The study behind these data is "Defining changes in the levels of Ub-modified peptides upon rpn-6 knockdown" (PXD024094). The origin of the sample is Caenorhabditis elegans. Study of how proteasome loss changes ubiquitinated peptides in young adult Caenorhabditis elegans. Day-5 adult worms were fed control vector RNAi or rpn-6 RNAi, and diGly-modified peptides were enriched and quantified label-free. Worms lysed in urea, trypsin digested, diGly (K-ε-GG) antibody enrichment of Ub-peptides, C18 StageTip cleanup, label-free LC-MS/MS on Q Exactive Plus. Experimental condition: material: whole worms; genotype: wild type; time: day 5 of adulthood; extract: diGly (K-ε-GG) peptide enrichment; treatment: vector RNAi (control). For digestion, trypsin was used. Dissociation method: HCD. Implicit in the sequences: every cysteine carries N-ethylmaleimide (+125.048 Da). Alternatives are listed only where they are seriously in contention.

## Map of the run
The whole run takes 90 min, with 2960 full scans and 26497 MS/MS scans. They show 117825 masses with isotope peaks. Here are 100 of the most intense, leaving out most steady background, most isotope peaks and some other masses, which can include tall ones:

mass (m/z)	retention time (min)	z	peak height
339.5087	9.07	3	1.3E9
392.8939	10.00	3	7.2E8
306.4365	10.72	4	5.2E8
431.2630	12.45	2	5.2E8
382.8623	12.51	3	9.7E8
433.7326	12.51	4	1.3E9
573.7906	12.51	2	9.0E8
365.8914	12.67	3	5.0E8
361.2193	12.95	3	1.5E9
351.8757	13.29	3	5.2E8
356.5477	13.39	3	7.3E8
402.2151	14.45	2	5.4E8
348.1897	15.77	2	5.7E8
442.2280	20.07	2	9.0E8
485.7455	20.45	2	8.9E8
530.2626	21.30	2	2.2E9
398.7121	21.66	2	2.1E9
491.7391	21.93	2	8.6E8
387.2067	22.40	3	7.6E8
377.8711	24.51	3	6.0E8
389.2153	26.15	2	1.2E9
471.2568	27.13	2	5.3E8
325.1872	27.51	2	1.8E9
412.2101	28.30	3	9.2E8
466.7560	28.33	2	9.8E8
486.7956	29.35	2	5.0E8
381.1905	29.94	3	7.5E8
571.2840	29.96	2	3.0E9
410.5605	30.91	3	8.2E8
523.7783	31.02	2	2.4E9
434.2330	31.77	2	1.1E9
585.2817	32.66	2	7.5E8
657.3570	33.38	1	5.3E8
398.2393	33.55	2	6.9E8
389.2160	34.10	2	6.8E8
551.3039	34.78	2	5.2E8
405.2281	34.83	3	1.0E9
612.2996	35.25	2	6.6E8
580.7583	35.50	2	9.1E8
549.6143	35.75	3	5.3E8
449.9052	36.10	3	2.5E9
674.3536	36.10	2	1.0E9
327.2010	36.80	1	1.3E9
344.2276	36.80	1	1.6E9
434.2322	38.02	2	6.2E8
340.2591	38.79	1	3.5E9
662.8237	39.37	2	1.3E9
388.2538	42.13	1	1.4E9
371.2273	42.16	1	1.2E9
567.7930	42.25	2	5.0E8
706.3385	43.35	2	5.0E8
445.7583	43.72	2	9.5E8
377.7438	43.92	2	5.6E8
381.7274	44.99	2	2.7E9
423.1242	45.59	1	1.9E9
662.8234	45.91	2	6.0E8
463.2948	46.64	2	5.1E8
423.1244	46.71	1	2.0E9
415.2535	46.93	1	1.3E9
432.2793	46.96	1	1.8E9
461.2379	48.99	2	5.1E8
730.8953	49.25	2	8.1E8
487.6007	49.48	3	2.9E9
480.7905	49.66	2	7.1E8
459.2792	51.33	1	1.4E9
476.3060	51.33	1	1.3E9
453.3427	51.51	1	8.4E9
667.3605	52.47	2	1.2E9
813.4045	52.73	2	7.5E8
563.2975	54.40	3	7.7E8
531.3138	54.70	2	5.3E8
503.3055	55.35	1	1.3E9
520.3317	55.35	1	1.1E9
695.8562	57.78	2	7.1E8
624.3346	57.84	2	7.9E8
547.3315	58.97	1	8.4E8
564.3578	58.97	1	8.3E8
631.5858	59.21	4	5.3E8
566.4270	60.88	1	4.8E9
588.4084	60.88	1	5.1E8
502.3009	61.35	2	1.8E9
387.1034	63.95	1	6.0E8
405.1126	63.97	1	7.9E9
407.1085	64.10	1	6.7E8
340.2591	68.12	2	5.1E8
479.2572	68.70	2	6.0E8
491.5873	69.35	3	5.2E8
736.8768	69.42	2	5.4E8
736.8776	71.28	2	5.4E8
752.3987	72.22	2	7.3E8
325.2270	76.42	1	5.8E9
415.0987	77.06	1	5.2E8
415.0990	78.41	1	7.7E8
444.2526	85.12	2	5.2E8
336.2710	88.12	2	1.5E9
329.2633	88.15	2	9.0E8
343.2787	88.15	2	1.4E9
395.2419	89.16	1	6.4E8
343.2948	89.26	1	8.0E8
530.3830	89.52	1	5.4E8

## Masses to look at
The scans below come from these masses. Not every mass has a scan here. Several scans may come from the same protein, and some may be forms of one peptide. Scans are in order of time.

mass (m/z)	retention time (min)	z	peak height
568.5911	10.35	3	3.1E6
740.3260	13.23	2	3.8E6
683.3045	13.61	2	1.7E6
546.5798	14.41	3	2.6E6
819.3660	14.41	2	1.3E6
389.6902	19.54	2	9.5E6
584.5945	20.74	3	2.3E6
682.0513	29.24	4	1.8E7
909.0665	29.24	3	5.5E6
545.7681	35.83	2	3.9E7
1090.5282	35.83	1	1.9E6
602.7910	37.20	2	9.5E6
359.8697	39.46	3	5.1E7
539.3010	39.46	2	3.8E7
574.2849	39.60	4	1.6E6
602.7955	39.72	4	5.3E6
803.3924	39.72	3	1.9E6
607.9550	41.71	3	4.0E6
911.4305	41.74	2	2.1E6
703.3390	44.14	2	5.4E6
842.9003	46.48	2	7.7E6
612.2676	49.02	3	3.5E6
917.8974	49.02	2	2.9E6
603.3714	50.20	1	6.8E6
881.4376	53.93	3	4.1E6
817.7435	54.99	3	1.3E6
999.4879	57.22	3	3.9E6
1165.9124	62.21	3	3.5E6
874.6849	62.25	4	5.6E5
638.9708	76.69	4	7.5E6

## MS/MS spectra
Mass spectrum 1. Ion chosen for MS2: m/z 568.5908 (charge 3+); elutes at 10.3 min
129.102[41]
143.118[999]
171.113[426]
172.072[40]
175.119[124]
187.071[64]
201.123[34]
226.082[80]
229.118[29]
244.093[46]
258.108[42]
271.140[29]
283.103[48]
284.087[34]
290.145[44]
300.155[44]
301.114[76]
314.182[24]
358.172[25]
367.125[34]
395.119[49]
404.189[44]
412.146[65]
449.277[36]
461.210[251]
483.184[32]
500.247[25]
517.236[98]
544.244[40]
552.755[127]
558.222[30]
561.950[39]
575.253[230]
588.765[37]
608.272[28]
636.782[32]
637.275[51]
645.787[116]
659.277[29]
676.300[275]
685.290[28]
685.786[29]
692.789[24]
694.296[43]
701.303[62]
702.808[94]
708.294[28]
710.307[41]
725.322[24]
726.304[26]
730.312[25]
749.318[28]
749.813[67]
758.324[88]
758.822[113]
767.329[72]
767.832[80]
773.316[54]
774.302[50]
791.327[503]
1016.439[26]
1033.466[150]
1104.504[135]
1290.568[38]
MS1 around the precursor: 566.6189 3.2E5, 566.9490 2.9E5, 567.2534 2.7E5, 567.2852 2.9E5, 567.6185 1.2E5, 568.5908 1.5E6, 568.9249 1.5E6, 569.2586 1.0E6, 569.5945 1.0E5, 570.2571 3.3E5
ID: AVENGEAK[+114.0429]DTNGNDR, 0.99
Source protein: Uncharacterized protein T28D9.1 (T28D9.1, Q10020)
Interpreted peaks: 175.119 y1, 290.145 y2, 404.189 y3, 461.210 y4, 575.253 y5, 676.300 y6, 791.327 y7, 1033.466 y8, 517.236 y8^2, 1104.504 y9, 552.755 y9^2, 1290.568 y11, 645.787 y11^2, 702.808 y12^2, 767.329 y13^2, 171.113 b2, 300.155 b3, 558.222 y5-17, 659.277 y6-17, 773.316 y7-18, 774.302 y7-17, 1016.439 y8-17, 544.244 y9-17^2, 608.272 y10-18^2, 636.782 y11-18^2, 637.275 y11-17^2, 694.296 y12-17^2, 758.324 y13-18^2, 758.822 y13-17^2, 143.118 a2, 172.072 NG internal, 187.071 GE internal, 201.123 VE-28 internal, 226.082 EN-18 internal, 229.118 VE internal, 244.093 EN internal, 258.108 GEA internal, 283.103 ENG-18 internal, 301.114 ENG internal, 314.182 AK[+114.0429] internal, 358.172 K[+114.0429]D internal, 500.247 GEAK[+114.0429] internal, 767.832 y13^2 13C

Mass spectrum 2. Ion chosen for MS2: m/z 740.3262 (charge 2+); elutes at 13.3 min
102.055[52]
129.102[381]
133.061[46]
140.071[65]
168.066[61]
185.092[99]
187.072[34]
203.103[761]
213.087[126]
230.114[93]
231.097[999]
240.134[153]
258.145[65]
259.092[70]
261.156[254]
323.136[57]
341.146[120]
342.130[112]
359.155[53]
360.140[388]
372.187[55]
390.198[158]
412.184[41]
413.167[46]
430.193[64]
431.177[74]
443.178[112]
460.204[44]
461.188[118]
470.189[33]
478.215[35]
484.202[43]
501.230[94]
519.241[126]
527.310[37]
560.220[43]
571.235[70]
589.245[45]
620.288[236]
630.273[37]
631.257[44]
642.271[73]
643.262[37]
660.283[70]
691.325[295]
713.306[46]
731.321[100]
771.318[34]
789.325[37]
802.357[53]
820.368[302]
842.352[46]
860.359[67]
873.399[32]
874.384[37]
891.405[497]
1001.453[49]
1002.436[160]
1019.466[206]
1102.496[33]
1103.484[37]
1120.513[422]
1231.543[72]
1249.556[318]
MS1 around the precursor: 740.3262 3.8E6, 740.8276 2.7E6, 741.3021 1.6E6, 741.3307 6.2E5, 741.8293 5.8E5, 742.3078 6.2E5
ID: TEETQAEATEEKN, 0.99
Source protein: Uncharacterized protein T28D9.1 (T28D9.1, Q10020)
Interpreted peaks: 133.061 y1, 261.156 y2, 390.198 y3, 519.241 y4, 620.288 y5, 691.325 y6, 820.368 y7, 891.405 y8, 1019.466 y9, 1120.513 y10, 1249.556 y11, 231.097 b2, 360.140 b3, 461.188 b4, 589.245 b5, 660.283 b6, 789.325 b7, 860.359 b8, 372.187 y3-18, 501.230 y4-18, 802.357 y7-18, 873.399 y8-18, 874.384 y8-17, 1001.453 y9-18, 1002.436 y9-17, 1102.496 y10-18, 1103.484 y10-17, 1231.543 y11-18, 213.087 b2-18, 342.130 b3-18, 443.178 b4-18, 571.235 b5-18, 642.271 b6-18, 643.262 b6-17, 771.318 b7-18, 842.352 b8-18, 203.103 a2, 731.321 prec-18^2, 230.114 TQ internal, 240.134 EK-18 internal, 258.145 EK internal, 259.092 EE internal, 341.146 ETQ-18 internal, 359.155 ETQ internal, 430.193 ETQA internal, 431.177 EATE internal, 102.055 immonium E

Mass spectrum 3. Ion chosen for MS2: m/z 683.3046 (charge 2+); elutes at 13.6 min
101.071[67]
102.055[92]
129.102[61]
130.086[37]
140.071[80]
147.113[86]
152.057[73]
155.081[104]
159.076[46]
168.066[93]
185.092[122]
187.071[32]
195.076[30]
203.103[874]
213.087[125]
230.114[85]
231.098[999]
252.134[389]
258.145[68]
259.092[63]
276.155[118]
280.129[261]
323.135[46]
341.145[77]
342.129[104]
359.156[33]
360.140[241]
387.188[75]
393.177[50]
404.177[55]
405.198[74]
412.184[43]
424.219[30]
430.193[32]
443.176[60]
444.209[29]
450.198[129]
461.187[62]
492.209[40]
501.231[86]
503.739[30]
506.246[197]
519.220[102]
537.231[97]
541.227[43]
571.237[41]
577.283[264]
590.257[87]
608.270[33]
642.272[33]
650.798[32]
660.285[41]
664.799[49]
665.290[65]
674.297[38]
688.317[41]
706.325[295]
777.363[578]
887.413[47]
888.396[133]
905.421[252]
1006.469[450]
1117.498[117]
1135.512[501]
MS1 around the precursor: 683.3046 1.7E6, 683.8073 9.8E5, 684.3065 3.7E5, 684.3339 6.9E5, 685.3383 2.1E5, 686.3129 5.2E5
Relative to scan 2, the neutral mass is about 114.04 Da lighter. Recurring here: scan 2's b2, b3, b4 and b6. Shifted by that mass: that scan's y2 to 147.113 (y1 here), y3 to 276.155 (y2 here), y4 to 405.198 (y3 here), y5 to 506.246 (y4 here), y6 to 577.283 (y5 here).
ID: TEETQAEATEEK, 0.99
Source protein: Uncharacterized protein T28D9.1 (T28D9.1, Q10020)
Interpreted peaks: 147.113 y1, 276.155 y2, 405.198 y3, 506.246 y4, 577.283 y5, 706.325 y6, 777.363 y7, 905.421 y8, 1006.469 y9, 503.739 y9^2, 1135.512 y10, 231.098 b2, 360.140 b3, 461.187 b4, 660.285 b6, 129.102 y1-18, 130.086 y1-17, 258.145 y2-18, 387.188 y3-18, 688.317 y6-18, 887.413 y8-18, 888.396 y8-17, 444.209 y8-18^2, 1117.498 y10-18, 213.087 b2-18, 342.129 b3-18, 443.176 b4-18, 571.237 b5-18, 642.272 b6-18, 203.103 a2, 674.297 prec-18^2, 230.114 TQ internal, 259.092 EE internal, 341.145 ETQ-18 internal, 359.156 ETQ internal, 430.193 ETQA internal, 101.071 immonium Q, 102.055 immonium E

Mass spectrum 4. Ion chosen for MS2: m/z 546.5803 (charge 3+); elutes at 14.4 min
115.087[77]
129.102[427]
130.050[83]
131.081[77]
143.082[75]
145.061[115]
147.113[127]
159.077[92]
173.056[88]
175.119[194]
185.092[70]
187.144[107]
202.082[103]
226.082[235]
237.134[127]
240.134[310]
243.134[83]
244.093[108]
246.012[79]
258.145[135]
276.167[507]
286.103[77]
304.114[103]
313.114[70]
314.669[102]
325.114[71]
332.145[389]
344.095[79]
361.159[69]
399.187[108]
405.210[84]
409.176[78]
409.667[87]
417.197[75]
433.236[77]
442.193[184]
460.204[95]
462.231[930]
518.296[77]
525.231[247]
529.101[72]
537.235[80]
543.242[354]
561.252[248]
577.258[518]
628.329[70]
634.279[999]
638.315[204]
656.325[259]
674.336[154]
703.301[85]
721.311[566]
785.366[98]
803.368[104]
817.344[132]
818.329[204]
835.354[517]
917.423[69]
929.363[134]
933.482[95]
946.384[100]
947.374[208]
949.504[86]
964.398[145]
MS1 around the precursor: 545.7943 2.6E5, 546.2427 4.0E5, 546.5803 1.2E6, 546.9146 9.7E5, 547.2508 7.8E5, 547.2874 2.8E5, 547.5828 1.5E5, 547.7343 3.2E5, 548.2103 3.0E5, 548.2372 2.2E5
ID: EKSDTIENSGDGETR, 0.99
Source protein: CSD domain-containing protein (cey-4, G5EDV3)
Interpreted peaks: 175.119 y1, 276.167 y2, 405.210 y3, 462.231 y4, 577.258 y5, 634.279 y6, 721.311 y7, 361.159 y7^2, 835.354 y8, 964.398 y9, 258.145 b2, 460.204 b4, 561.252 b5, 674.336 b6, 917.423 b8, 703.301 y7-18, 817.344 y8-18, 818.329 y8-17, 409.176 y8-18^2, 409.667 y8-17^2, 946.384 y9-18, 947.374 y9-17, 240.134 b2-18, 442.193 b4-18, 543.242 b5-18, 656.325 b6-18, 785.366 b7-18, 145.061 SG internal, 173.056 GD internal, 202.082 NS internal, 226.082 EN-18 internal, 243.134 IE internal, 244.093 EN internal, 286.103 SDT-18 internal, 304.114 SDT internal, 417.197 SDTI internal

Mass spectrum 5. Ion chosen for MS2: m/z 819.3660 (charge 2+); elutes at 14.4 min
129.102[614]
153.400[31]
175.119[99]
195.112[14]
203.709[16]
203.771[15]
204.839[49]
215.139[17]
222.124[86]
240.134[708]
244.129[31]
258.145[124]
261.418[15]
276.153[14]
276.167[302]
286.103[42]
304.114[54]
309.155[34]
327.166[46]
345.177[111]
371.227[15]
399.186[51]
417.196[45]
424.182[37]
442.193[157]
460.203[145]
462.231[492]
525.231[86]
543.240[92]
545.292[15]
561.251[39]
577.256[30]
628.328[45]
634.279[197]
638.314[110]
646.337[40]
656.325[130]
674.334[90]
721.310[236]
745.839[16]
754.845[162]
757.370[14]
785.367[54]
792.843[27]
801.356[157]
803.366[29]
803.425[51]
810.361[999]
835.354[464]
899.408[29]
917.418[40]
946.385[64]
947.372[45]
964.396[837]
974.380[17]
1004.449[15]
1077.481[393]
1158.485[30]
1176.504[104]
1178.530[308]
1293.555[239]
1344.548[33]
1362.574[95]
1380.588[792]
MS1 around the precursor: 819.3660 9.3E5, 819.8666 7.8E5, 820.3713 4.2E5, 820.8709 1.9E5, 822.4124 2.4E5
The same neutral mass as scan 4, at another charge and at about the same time. The peaks in common include scan 4's y1, y2, y4, y5, y6, y7, y8 and y9.
ID: EKSDTIENSGDGETR, 0.99
Source protein: CSD domain-containing protein (cey-4, G5EDV3)
Interpreted peaks: 175.119 y1, 276.167 y2, 462.231 y4, 577.256 y5, 634.279 y6, 721.310 y7, 835.354 y8, 964.396 y9, 1077.481 y10, 1178.530 y11, 1293.555 y12, 1380.588 y13, 754.845 y14^2, 258.145 b2, 345.177 b3, 460.203 b4, 561.251 b5, 674.334 b6, 917.418 b8, 1004.449 b9, 1176.504 b11, 1362.574 b13, 946.385 y9-18, 947.372 y9-17, 745.839 y14-18^2, 240.134 b2-18, 327.166 b3-18, 442.193 b4-18, 543.240 b5-18, 656.325 b6-18, 785.367 b7-18, 899.408 b8-18, 1158.485 b11-18, 1344.548 b13-18, 646.337 a6, 810.361 prec-18^2, 215.139 TI internal, 286.103 SDT-18 internal, 304.114 SDT internal, 417.196 SDTI internal

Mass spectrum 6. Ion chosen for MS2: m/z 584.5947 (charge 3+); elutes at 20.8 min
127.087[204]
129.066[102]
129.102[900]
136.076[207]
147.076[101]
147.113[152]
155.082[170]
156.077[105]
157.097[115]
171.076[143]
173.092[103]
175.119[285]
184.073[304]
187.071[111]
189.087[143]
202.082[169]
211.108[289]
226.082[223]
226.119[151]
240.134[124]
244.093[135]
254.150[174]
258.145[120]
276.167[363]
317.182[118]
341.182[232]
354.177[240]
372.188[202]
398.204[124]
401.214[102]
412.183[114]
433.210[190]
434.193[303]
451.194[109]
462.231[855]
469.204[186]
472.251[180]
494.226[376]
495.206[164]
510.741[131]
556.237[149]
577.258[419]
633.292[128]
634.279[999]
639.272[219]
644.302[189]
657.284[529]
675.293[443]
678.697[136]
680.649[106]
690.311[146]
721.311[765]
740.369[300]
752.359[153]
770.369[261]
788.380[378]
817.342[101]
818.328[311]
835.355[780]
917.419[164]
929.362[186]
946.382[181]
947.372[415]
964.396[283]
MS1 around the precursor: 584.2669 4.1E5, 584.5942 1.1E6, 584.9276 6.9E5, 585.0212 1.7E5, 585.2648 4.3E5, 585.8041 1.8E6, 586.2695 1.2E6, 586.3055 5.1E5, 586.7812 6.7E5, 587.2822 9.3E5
Against scan 4, this peptide measures about 114.04 Da heavier. Recurring here: scan 4's y1, y2, y4, y5, y6, y7, y8 and y9. Shifted by that mass: that scan's b2 to 372.188, b5 to 675.293, b6 to 788.380.
ID: EK[+114.0429]SDTIENSGDGETR, 0.99
Source protein: CSD domain-containing protein (cey-4, G5EDV3)
Interpreted peaks: 175.119 y1, 276.167 y2, 462.231 y4, 577.258 y5, 634.279 y6, 721.311 y7, 835.355 y8, 964.396 y9, 372.188 b2, 675.293 b5, 788.380 b6, 917.419 b7, 817.342 y8-18, 818.328 y8-17, 946.382 y9-18, 947.372 y9-17, 354.177 b2-18, 556.237 b4-18, 657.284 b5-18, 770.369 b6-18, 184.073 NS-18 internal, 187.071 GE internal, 202.082 NS internal, 226.082 EN-18 internal, 244.093 EN internal

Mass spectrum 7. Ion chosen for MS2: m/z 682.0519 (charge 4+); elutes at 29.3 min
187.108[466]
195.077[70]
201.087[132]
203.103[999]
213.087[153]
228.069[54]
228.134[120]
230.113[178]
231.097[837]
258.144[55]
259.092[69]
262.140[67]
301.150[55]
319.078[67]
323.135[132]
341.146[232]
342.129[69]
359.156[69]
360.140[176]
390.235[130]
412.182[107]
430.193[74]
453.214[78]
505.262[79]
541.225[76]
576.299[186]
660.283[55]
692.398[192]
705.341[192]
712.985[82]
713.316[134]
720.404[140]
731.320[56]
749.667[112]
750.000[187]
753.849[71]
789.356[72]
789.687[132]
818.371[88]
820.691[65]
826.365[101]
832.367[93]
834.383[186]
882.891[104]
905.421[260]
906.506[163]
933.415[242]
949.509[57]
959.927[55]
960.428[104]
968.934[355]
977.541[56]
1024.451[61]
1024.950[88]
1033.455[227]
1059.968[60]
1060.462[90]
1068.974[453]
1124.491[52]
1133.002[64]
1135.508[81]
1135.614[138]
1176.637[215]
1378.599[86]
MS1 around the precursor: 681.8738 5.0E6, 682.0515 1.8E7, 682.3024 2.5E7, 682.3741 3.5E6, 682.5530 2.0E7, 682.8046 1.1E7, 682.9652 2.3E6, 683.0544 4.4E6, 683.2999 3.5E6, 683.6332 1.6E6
Compared with scan 2, the neutral mass is about 1245.54 Da heavier. Recurring here: that scan's b2, b3 and b6. Moved by the same mass: scan 2's y1 to 1378.599 (y12 here).
ID: TEETQAEATEEKNETEAEEADKDK, 0.99
Source protein: Uncharacterized protein T28D9.1 (T28D9.1, Q10020)
Interpreted peaks: 262.140 y2, 390.235 y3, 505.262 y4, 576.299 y5, 705.341 y6, 834.383 y7, 905.421 y8, 453.214 y8^2, 1135.508 y10, 1378.599 y12, 753.849 y13^2, 818.371 y14^2, 882.891 y15^2, 933.415 y16^2, 968.934 y17^2, 1033.455 y18^2, 1068.974 y19^2, 712.985 y19^3, 1133.002 y20^2, 789.356 y21^3, 832.367 y22^3, 231.097 b2, 360.140 b3, 660.283 b6, 731.320 b13^2, 187.108 y3-17^2, 959.927 y17-18^2, 960.428 y17-17^2, 1024.451 y18-18^2, 1024.950 y18-17^2, 1059.968 y19-18^2, 1060.462 y19-17^2, 1124.491 y20-17^2, 213.087 b2-18, 342.129 b3-18, 203.103 a2, 201.087 AE internal, 230.113 TQ internal, 258.144 EK internal, 259.092 EE internal, 301.150 TQA internal, 341.146 ETQ-18 internal, 359.156 ETQ internal, 430.193 ETQA internal, 713.316 y19^3 13C, 789.687 y21^3 13C

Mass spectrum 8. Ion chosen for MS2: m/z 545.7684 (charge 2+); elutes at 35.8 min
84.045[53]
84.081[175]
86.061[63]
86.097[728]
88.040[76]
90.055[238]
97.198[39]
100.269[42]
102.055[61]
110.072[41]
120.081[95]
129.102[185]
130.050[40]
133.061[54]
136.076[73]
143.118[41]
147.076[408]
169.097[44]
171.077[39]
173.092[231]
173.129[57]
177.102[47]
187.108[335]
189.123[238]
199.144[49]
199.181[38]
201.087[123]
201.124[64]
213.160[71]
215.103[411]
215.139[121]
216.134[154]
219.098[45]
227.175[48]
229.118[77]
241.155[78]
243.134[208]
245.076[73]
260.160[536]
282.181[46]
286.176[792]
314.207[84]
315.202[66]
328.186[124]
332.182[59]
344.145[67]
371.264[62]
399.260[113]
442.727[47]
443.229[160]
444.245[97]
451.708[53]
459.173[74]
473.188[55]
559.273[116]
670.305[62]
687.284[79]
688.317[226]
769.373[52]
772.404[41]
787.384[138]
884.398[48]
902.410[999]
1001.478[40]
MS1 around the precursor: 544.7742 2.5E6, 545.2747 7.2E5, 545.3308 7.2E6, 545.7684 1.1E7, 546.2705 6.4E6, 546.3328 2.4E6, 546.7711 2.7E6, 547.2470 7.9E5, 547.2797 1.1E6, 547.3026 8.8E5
ID: SKVEDEVDVA, 0.99
Source protein: Uncharacterized protein T28D9.1 (T28D9.1, Q10020)
Interpreted peaks: 90.055 y1, 189.123 y2, 216.134 b2, 315.202 b3, 444.245 b4, 559.273 b5, 688.317 b6, 787.384 b7, 902.410 b8, 451.708 b8^2, 1001.478 b9, 670.305 b6-18, 769.373 b7-18, 884.398 b8-18, 344.145 VED internal, 459.173 DEVD internal, 473.188 VEDE internal, 84.045 immonium E-18, 84.081 immonium K-17, 88.040 immonium D, 102.055 immonium E

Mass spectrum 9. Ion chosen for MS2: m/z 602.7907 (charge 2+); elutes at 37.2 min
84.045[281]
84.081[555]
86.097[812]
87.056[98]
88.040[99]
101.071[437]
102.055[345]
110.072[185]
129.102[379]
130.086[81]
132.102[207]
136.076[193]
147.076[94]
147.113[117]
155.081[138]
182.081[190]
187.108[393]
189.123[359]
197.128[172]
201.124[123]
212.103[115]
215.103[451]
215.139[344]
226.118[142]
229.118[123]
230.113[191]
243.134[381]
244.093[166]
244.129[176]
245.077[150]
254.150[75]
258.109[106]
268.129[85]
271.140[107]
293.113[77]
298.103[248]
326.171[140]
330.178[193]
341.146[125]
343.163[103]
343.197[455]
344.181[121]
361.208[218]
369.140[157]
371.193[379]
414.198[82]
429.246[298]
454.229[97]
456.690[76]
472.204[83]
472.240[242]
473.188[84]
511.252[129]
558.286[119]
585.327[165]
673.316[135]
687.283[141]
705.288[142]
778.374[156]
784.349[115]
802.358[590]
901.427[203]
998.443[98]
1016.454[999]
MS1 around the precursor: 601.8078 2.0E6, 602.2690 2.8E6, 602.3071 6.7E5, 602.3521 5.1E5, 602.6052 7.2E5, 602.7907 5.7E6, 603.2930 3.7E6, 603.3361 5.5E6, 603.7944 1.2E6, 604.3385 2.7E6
Against scan 8, the neutral mass is about 114.04 Da heavier. The peaks in common include that scan's y2. Shifted by that mass: that scan's b2 to 330.178, b3 to 429.246, b4 to 558.286, b5 to 673.316, b6 to 802.358.
ID: SK[+114.0429]VEDEVDVA, 0.99
Source protein: Uncharacterized protein T28D9.1 (T28D9.1, Q10020)
Interpreted peaks: 189.123 y2, 330.178 b2, 429.246 b3, 558.286 b4, 673.316 b5, 802.358 b6, 901.427 b7, 1016.454 b8, 784.349 b6-18, 998.443 b8-18, 473.188 VEDE internal, 84.045 immonium E-18, 88.040 immonium D, 102.055 immonium E

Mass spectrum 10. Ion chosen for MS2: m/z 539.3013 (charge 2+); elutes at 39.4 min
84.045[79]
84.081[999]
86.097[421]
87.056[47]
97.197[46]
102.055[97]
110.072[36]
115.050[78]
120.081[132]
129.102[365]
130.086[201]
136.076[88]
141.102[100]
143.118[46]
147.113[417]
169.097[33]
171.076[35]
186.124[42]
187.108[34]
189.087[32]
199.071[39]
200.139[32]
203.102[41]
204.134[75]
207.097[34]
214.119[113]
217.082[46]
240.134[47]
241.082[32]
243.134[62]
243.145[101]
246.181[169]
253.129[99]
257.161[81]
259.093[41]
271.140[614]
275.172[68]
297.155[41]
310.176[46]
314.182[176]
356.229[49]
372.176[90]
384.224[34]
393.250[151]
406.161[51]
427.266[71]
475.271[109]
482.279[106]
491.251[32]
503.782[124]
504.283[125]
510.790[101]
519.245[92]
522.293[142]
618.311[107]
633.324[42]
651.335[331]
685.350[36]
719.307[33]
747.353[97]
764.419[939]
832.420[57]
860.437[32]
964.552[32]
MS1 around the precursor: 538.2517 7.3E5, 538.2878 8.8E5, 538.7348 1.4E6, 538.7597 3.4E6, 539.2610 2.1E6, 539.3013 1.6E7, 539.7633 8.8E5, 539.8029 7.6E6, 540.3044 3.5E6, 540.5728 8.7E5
ID: AK[+114.0429]IEEFVK, 0.99
Source protein: glutamate synthase (NADH) (CELE_W07E11.1, K8F7V7)
Interpreted peaks: 147.113 y1, 246.181 y2, 393.250 y3, 522.293 y4, 651.335 y5, 764.419 y6, 503.782 y7^2, 314.182 b2, 427.266 b3, 685.350 b5, 832.420 b6, 129.102 y1-18, 130.086 y1-17, 504.283 y4-18, 633.324 y5-18, 297.155 b2-17, 241.082 EE-18 internal, 243.134 IE internal, 259.093 EE internal, 356.229 K[+114.0429]I internal, 372.176 IEE internal, 406.161 EEF internal, 519.245 IEEF internal, 84.045 immonium E-18, 84.081 immonium K-17, 86.097 immonium L/I, 102.055 immonium E, 120.081 immonium F

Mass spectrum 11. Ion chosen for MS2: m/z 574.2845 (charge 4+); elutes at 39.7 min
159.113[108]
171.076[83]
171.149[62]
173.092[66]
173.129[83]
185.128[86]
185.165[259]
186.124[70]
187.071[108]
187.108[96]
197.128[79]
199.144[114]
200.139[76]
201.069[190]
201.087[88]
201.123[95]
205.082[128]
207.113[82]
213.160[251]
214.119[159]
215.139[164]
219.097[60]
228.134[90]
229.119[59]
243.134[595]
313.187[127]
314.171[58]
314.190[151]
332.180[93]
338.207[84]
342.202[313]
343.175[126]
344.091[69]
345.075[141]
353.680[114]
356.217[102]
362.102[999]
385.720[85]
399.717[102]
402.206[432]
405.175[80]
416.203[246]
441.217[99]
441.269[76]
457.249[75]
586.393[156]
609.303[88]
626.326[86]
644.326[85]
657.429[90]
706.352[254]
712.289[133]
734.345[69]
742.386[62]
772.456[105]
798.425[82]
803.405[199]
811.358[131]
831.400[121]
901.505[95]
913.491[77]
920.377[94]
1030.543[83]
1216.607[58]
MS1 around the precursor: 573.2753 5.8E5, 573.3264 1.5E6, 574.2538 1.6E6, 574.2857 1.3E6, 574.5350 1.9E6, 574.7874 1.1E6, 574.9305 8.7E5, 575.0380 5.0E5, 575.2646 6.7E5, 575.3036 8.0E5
ID: VSSAHEEAPVADAEEDAPLTKK, 0.90
Source protein: Uncharacterized protein T28D9.1 (T28D9.1, Q10020)
Interpreted peaks: 586.393 y5, 657.429 y6, 772.456 y7, 901.505 y8, 1030.543 y9, 1216.607 y11, 644.326 y12^2, 742.386 y14^2, 187.108 b2, 811.358 b8, 159.113 a2

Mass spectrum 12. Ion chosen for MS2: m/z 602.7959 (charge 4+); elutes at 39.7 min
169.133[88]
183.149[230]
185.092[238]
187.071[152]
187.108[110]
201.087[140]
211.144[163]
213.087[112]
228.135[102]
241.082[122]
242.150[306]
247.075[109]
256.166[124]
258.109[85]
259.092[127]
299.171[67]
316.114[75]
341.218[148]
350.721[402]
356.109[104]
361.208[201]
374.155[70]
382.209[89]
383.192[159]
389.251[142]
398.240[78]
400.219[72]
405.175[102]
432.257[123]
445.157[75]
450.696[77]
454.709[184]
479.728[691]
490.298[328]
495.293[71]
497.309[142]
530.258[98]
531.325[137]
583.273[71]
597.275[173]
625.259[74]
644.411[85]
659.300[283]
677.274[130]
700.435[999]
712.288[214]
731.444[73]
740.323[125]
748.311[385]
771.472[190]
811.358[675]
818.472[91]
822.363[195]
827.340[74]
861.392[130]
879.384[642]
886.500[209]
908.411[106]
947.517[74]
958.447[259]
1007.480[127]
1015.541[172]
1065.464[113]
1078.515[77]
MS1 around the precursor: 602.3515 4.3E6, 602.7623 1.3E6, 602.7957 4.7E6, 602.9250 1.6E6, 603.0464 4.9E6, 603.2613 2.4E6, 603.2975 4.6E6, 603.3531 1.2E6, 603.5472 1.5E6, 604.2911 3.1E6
Against scan 11, this peptide measures about 114.05 Da heavier. Recurring here: that scan's b2 and b8. Moved by the same mass: that scan's y5 to 700.435, y6 to 771.472, y7 to 886.500, y8 to 1015.541.
ID: VSSAHEEAPVADAEEDAPLTK[+114.0429]K, 0.98
Source protein: Uncharacterized protein T28D9.1 (T28D9.1, Q10020)
Interpreted peaks: 389.251 y2, 490.298 y3, 700.435 y5, 350.721 y5^2, 771.472 y6, 886.500 y7, 1015.541 y8, 187.108 b2, 740.323 b7, 811.358 b8, 908.411 b9, 454.709 b9^2, 1007.480 b10, 1078.515 b11, 597.275 b12^2, 258.109 ADA internal, 316.114 DAE internal, 383.192 PVAD internal, 445.157 DAEE internal, 583.273 PVADAE internal

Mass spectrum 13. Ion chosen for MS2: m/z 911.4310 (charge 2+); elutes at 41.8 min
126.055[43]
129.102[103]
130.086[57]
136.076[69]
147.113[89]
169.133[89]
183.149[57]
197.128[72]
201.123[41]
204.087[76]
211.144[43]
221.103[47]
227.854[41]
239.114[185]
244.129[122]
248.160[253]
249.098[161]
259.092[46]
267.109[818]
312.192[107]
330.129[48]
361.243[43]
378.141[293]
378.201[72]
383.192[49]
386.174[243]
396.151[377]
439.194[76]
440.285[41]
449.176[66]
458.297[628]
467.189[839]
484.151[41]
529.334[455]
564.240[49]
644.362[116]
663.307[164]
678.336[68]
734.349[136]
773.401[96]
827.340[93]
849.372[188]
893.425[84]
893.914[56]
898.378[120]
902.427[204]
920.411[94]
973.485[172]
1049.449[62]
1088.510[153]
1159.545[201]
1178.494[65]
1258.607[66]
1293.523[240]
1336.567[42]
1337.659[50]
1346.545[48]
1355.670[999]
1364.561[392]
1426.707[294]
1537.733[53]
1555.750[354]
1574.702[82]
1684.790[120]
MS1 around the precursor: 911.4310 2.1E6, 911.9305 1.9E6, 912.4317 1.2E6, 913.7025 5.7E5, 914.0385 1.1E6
ID: HEEAPVADAEEDAPLTK, 0.99
Source protein: Uncharacterized protein T28D9.1 (T28D9.1, Q10020)
Interpreted peaks: 147.113 y1, 248.160 y2, 361.243 y3, 458.297 y4, 529.334 y5, 644.362 y6, 773.401 y7, 973.485 y9, 1088.510 y10, 1159.545 y11, 1258.607 y12, 1355.670 y13, 678.336 y13^2, 1426.707 y14, 1555.750 y15, 1684.790 y16, 267.109 b2, 396.151 b3, 467.189 b4, 564.240 b5, 663.307 b6, 734.349 b7, 849.372 b8, 920.411 b9, 1049.449 b10, 1178.494 b11, 1293.523 b12, 1364.561 b13, 1574.702 b15, 129.102 y1-18, 130.086 y1-17, 440.285 y4-18, 1337.659 y13-18, 1537.733 y15-18, 249.098 b2-18, 378.141 b3-18, 449.176 b4-18, 1346.545 b13-18, 239.114 a2, 439.194 a4, 1336.567 a13, 902.427 prec-18^2, 169.133 PV-28 internal, 183.149 PL-28 internal, 197.128 PV internal, 211.144 PL internal, 259.092 EE internal, 312.192 PLT internal, 330.129 EEA internal, 383.192 PVAD internal

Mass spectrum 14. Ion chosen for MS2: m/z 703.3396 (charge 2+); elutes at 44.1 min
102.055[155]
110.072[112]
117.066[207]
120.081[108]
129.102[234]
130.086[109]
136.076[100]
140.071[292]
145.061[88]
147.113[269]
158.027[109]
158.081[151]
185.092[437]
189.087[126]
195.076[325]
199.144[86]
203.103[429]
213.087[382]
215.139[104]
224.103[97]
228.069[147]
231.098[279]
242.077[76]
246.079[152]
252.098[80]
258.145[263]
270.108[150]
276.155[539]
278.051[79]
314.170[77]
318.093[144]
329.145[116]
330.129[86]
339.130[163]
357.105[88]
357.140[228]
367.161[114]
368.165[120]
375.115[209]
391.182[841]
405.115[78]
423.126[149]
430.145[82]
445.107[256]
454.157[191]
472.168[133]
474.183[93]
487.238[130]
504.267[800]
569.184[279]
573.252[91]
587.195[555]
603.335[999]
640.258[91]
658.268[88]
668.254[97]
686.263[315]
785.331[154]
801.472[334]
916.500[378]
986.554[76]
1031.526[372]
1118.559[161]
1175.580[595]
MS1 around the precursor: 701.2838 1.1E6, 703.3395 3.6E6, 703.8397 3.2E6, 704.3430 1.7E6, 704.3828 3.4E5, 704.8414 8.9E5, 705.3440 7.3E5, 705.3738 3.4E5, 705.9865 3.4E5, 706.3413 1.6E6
ID: ETGSDDVVVIDEK, 0.99
Source protein: Uncharacterized protein T28D9.1 (T28D9.1, Q10020)
Interpreted peaks: 147.113 y1, 276.155 y2, 391.182 y3, 504.267 y4, 603.335 y5, 801.472 y7, 916.500 y8, 1031.526 y9, 1118.559 y10, 1175.580 y11, 231.098 b2, 129.102 y1-18, 130.086 y1-17, 258.145 y2-18, 487.238 y4-17, 213.087 b2-18, 270.108 b3-18, 357.140 b4-18, 472.168 b5-18, 587.195 b6-18, 686.263 b7-18, 785.331 b8-18, 102.055 a1, 203.103 a2, 117.066 GS-28 internal, 145.061 GS internal, 199.144 VV internal, 314.170 DVV internal, 318.093 SDD internal, 330.129 DDV internal, 375.115 GSDD internal

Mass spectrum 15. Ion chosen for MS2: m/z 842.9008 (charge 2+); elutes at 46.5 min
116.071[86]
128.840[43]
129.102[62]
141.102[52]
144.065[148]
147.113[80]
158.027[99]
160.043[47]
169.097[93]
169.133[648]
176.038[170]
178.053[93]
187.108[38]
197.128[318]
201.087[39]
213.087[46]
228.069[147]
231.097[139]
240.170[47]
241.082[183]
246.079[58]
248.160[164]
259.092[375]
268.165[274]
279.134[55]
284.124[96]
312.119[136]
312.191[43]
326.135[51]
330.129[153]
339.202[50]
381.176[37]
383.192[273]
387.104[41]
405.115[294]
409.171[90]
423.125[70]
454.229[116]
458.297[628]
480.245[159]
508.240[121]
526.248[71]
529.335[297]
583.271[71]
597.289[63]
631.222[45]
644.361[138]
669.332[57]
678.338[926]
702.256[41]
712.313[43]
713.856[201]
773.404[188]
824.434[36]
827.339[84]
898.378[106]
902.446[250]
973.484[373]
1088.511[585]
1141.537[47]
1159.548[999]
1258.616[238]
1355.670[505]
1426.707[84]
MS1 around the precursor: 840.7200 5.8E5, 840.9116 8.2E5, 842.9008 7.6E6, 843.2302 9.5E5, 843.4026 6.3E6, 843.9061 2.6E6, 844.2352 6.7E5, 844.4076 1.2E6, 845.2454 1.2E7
Against scan 13, the neutral mass is about 137.06 Da lighter. Recurring here: that scan's y7, y9, y10, y11, y12, y13, y13^2 and y14. Shifted by that mass: that scan's b3 to 259.092 (b2 here), b4 to 330.129 (b3 here), b6 to 526.248 (b5 here), b7 to 597.289 (b6 here), b8 to 712.313 (b7 here).
ID: EEAPVADAEEDAPLTK, 0.99
Source protein: Uncharacterized protein T28D9.1 (T28D9.1, Q10020)
Interpreted peaks: 147.113 y1, 248.160 y2, 458.297 y4, 529.335 y5, 644.361 y6, 773.404 y7, 902.446 y8, 973.484 y9, 1088.511 y10, 1159.548 y11, 1258.616 y12, 1355.670 y13, 678.338 y13^2, 1426.707 y14, 713.856 y14^2, 259.092 b2, 330.129 b3, 526.248 b5, 597.289 b6, 712.313 b7, 129.102 y1-18, 1141.537 y11-18, 669.332 y13-18^2, 241.082 b2-18, 312.119 b3-18, 409.171 b4-18, 508.240 b5-18, 231.097 a2, 141.102 AP-28 internal, 169.097 AP internal, 169.133 PV-28 internal, 197.128 PV internal, 201.087 EA internal, 268.165 APV internal, 284.124 DAP internal, 312.191 PLT internal, 339.202 APVA internal, 383.192 PVAD internal, 454.229 PVADA internal, 583.271 PVADAE internal

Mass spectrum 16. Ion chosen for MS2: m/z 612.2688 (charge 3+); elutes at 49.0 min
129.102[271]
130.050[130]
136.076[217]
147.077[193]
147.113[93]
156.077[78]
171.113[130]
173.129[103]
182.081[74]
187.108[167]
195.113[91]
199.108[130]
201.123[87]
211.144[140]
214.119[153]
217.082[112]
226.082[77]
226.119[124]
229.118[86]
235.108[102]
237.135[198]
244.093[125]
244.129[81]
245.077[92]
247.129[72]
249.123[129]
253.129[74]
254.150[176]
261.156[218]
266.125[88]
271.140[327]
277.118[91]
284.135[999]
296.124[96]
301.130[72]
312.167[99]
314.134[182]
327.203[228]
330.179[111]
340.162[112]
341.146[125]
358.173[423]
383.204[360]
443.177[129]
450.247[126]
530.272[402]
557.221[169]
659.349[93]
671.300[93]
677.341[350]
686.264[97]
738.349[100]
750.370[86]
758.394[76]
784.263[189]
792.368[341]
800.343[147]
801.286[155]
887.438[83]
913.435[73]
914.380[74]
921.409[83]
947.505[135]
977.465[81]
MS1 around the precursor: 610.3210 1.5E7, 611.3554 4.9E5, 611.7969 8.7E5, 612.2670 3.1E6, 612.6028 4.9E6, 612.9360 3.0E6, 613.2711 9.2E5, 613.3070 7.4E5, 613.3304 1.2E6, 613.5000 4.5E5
ID: DK[+114.0429]PTDENEDFFVHQ, 0.99
Source protein: CSD domain-containing protein (cey-4, G5EDV3)
Interpreted peaks: 147.077 y1, 284.135 y2, 383.204 y3, 530.272 y4, 677.341 y5, 792.368 y6, 921.409 y7, 358.173 b2, 671.300 b5, 800.343 b6, 914.380 b7, 130.050 y1-17, 266.125 y2-18, 340.162 b2-18, 341.146 b2-17, 330.179 a2, 296.124 PTD-18 internal, 314.134 PTD internal, 443.177 PTDE internal, 557.221 PTDEN internal, 686.264 PTDENE internal

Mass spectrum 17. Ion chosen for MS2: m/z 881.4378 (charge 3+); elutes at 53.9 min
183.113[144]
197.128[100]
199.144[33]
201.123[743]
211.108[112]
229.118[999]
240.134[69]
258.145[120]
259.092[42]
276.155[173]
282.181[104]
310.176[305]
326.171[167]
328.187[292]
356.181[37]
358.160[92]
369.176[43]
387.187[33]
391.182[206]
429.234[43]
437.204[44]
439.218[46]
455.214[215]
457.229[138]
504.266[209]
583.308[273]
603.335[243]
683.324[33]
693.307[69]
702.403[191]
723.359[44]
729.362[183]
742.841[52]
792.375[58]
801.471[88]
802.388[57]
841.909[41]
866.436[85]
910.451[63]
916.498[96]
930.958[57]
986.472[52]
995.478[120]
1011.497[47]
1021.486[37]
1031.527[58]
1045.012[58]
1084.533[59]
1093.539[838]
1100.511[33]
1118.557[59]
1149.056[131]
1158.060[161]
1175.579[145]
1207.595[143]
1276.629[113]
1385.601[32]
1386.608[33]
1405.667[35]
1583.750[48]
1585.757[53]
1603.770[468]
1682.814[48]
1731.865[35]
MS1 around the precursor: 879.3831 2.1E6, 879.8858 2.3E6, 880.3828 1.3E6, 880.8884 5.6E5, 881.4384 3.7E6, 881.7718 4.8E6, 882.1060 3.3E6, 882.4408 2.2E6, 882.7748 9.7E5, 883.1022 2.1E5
Against scan 14, this peptide measures about 1236.63 Da heavier. Shared peaks include scan 14's y3, y4, y5, y7, y8, y9, y10 and y11.
ID: EVVEPVEEKPTETGSDDVVVIDEK, 0.99
Source protein: Uncharacterized protein T28D9.1 (T28D9.1, Q10020)
Interpreted peaks: 276.155 y2, 391.182 y3, 504.266 y4, 603.335 y5, 702.403 y6, 801.471 y7, 916.498 y8, 1031.527 y9, 1118.557 y10, 1175.579 y11, 1276.629 y12, 1405.667 y13, 1603.770 y15, 802.388 y15^2, 1731.865 y16, 866.436 y16^2, 930.958 y17^2, 995.478 y18^2, 1045.012 y19^2, 1093.539 y20^2, 1158.060 y21^2, 1207.595 y22^2, 229.118 b2, 328.187 b3, 457.229 b4, 258.145 y2-18, 1585.757 y15-18, 986.472 y18-18^2, 1084.533 y20-18^2, 1149.056 y21-18^2, 211.108 b2-18, 310.176 b3-18, 439.218 b4-18, 201.123 a2, 429.234 a4, 197.128 PV internal, 199.144 VV internal, 259.092 EE internal, 326.171 VEP internal, 358.160 VEE internal, 369.176 EEK-18 internal, 387.187 EEK internal, 455.214 EPVE internal, 583.308 PVEEK internal

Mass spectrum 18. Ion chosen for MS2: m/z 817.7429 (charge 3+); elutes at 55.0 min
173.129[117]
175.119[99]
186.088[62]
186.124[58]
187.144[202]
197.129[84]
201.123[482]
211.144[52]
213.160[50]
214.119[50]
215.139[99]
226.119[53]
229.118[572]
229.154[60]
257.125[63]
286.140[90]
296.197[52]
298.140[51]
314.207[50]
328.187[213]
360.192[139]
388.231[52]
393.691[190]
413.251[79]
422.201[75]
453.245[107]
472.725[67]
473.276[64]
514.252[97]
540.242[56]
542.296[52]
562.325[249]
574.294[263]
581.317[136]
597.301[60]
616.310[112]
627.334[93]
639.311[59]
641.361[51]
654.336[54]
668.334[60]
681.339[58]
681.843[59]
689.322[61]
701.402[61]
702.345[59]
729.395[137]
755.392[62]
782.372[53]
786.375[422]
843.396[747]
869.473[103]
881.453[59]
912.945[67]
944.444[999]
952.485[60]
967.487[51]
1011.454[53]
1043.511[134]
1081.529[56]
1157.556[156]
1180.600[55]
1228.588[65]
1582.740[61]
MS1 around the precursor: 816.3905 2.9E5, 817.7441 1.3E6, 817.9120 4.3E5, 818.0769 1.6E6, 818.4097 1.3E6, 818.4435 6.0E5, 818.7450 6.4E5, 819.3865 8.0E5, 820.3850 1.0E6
ID: DIVEGLK[+114.0429]GPEAANVTGPDGENVR, 0.99
Source protein: CSD domain-containing protein (cey-4, G5EDV3)
Interpreted peaks: 175.119 y1, 388.231 y3, 574.294 y5, 689.322 y6, 786.375 y7, 393.691 y7^2, 843.396 y8, 422.201 y8^2, 944.444 y9, 472.725 y9^2, 1043.511 y10, 1157.556 y11, 1228.588 y12, 1582.740 y16, 912.945 y17^2, 229.118 b2, 328.187 b3, 514.252 b5, 627.334 b6, 869.473 b7, 201.123 a2, 186.088 AN internal, 186.124 NV-28 internal, 213.160 IV internal, 214.119 NV internal, 257.125 AAN internal, 286.140 VEG internal, 298.140 PEA internal, 413.251 GLK[+114.0429] internal, 542.296 EGLK[+114.0429] internal

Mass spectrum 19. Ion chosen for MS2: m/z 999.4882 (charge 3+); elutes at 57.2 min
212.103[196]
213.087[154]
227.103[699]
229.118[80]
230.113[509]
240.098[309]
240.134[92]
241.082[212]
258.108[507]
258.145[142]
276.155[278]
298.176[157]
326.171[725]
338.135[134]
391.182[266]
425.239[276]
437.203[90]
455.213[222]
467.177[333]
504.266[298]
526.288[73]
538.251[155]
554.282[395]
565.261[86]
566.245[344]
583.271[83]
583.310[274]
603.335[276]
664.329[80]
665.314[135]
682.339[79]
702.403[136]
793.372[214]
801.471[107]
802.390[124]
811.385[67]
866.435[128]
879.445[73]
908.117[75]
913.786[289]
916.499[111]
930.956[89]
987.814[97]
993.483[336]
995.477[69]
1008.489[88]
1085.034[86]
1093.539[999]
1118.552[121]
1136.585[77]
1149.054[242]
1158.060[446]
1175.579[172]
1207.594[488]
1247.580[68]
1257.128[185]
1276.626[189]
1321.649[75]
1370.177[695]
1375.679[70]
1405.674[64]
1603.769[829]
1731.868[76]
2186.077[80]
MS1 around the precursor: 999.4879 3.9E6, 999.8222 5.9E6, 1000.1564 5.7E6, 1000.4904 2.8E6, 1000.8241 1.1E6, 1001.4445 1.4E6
Relative to scan 17, this peptide measures about 354.15 Da heavier. Recurring here: scan 17's y15^2, y16, y16^2, y17^2, y18^2, y20^2, y21^2 and y22^2. Shifted by that mass: that scan's b2 to 583.271 (b5 here), b3 to 682.339 (b6 here), b4 to 811.385 (b7 here).
ID: QEPEVVEPVEEKPTETGSDDVVVIDEK, 0.99
Source protein: Uncharacterized protein T28D9.1 (T28D9.1, Q10020)
Interpreted peaks: 276.155 y2, 391.182 y3, 504.266 y4, 603.335 y5, 702.403 y6, 801.471 y7, 916.499 y8, 1118.552 y10, 1175.579 y11, 1276.626 y12, 1405.674 y13, 1603.769 y15, 802.390 y15^2, 1731.868 y16, 866.435 y16^2, 930.956 y17^2, 995.477 y18^2, 2186.077 y20, 1093.539 y20^2, 1158.060 y21^2, 1207.594 y22^2, 1257.128 y23^2, 1321.649 y24^2, 1370.177 y25^2, 913.786 y25^3, 258.108 b2, 583.271 b5, 682.339 b6, 811.385 b7, 258.145 y2-18, 1085.034 y20-17^2, 1149.054 y21-18^2, 240.098 b2-18, 241.082 b2-17, 338.135 b3-17, 467.177 b4-17, 565.261 b5-18, 566.245 b5-17, 664.329 b6-18, 665.314 b6-17, 793.372 b7-18, 1247.580 b11-18, 1375.679 b12-18, 230.113 a2, 993.483 prec-18^3, 227.103 EP internal, 229.118 EV internal, 326.171 PEV internal, 425.239 PEVV internal, 455.213 EPEV internal, 554.282 PEVVE internal, 583.310 PVEEK internal

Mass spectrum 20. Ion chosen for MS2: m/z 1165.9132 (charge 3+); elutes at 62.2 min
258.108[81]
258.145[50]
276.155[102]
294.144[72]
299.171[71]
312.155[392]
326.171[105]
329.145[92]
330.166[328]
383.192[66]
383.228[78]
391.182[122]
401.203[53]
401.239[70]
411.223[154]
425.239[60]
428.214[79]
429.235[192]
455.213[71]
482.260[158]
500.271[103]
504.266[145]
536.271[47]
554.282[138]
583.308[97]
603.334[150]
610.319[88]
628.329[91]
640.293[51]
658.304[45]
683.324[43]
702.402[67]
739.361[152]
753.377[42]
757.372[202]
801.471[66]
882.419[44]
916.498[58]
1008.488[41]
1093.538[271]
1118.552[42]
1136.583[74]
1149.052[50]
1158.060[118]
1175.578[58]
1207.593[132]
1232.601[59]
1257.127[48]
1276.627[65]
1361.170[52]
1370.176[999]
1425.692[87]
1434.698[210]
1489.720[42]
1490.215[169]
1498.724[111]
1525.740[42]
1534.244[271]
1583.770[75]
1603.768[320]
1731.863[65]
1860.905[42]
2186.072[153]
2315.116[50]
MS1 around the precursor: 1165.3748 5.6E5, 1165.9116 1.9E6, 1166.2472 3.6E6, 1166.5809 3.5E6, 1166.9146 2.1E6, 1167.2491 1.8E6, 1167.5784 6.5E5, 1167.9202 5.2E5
Against scan 19, the neutral mass is about 499.27 Da heavier. Recurring here: scan 19's y15, y16, y20, y20^2, y21^2, y22^2, y23^2 and y25^2. Moved by the same mass: that scan's b2 to 757.372 (b7 here).
ID: ETVVAQEPEVVEPVEEKPTETGSDDVVVIDEK, 0.99
Source protein: Uncharacterized protein T28D9.1 (T28D9.1, Q10020)
Interpreted peaks: 276.155 y2, 391.182 y3, 504.266 y4, 603.334 y5, 702.402 y6, 801.471 y7, 401.239 y7^2, 916.498 y8, 1118.552 y10, 1175.578 y11, 1276.627 y12, 1603.768 y15, 1731.863 y16, 1860.905 y17, 2186.072 y20, 1093.538 y20^2, 2315.116 y21, 1158.060 y21^2, 1207.593 y22^2, 1257.127 y23^2, 1370.176 y25^2, 1434.698 y26^2, 1498.724 y27^2, 1534.244 y28^2, 1583.770 y29^2, 330.166 b3, 429.235 b4, 500.271 b5, 628.329 b6, 757.372 b7, 258.145 y2-18, 1149.052 y21-18^2, 1361.170 y25-18^2, 1425.692 y26-18^2, 1490.215 y27-17^2, 1525.740 y28-17^2, 312.155 b3-18, 411.223 b4-18, 482.260 b5-18, 610.319 b6-18, 739.361 b7-18, 258.108 QE internal, 299.171 VAQ internal, 326.171 PEV internal, 329.145 AQE internal, 425.239 PEVV internal, 428.214 VAQE internal, 455.213 EPEV internal, 554.282 PEVVE internal, 583.308 PVEEK internal

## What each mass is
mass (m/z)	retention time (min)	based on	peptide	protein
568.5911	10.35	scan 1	AVENGEAK[+114.0429]DTNGNDR	T28D9.1
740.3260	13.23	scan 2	TEETQAEATEEKN	T28D9.1
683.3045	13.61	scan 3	TEETQAEATEEK	T28D9.1
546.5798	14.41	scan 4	EKSDTIENSGDGETR	cey-4
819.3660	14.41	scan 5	EKSDTIENSGDGETR	cey-4
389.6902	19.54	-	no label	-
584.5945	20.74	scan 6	EK[+114.0429]SDTIENSGDGETR	cey-4
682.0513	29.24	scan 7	TEETQAEATEEKNETEAEEADKDK	T28D9.1
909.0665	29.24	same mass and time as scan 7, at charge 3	TEETQAEATEEKNETEAEEADKDK	T28D9.1
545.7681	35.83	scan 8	SKVEDEVDVA	T28D9.1
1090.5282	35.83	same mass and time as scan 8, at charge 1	SKVEDEVDVA	T28D9.1
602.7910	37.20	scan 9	SK[+114.0429]VEDEVDVA	T28D9.1
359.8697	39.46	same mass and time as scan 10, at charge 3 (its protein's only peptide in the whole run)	AK[+114.0429]IEEFVK	glutamate synthase (NADH) (K8F7V7) (rests on one peptide)
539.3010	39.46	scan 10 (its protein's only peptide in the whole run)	AK[+114.0429]IEEFVK	glutamate synthase (NADH) (K8F7V7) (rests on one peptide)
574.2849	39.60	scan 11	VSSAHEEAPVADAEEDAPLTKK	T28D9.1
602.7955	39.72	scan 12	VSSAHEEAPVADAEEDAPLTK[+114.0429]K	T28D9.1
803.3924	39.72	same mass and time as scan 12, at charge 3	VSSAHEEAPVADAEEDAPLTK[+114.0429]K	T28D9.1
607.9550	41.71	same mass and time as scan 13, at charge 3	HEEAPVADAEEDAPLTK	T28D9.1
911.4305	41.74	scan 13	HEEAPVADAEEDAPLTK	T28D9.1
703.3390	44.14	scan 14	ETGSDDVVVIDEK	T28D9.1
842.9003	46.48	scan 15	EEAPVADAEEDAPLTK	T28D9.1
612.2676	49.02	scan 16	DK[+114.0429]PTDENEDFFVHQ	cey-4
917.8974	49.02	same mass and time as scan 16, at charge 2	DK[+114.0429]PTDENEDFFVHQ	cey-4
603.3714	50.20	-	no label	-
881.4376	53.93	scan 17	EVVEPVEEKPTETGSDDVVVIDEK	T28D9.1
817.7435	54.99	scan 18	DIVEGLK[+114.0429]GPEAANVTGPDGENVR	cey-4
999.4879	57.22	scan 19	QEPEVVEPVEEKPTETGSDDVVVIDEK	T28D9.1
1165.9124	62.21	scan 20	ETVVAQEPEVVEPVEEKPTETGSDDVVVIDEK	T28D9.1
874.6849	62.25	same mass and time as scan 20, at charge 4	ETVVAQEPEVVEPVEEKPTETGSDDVVVIDEK	T28D9.1
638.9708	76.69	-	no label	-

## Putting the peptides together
- Scans 1, 2, 3, 7, 8, 9, 11, 12, 13, 14, 15, 17, 19 and 20: 12 peptides of Uncharacterized protein T28D9.1 (T28D9.1, Q10020). These scans cover residues 6-37, 46-84 and 87-118 of its 129 residues.
- Scans 4, 5, 6, 16 and 18: 3 peptides of CSD domain-containing protein (cey-4, G5EDV3). These scans cover residues 108-121, 146-168 and 214-228 of its 294 residues.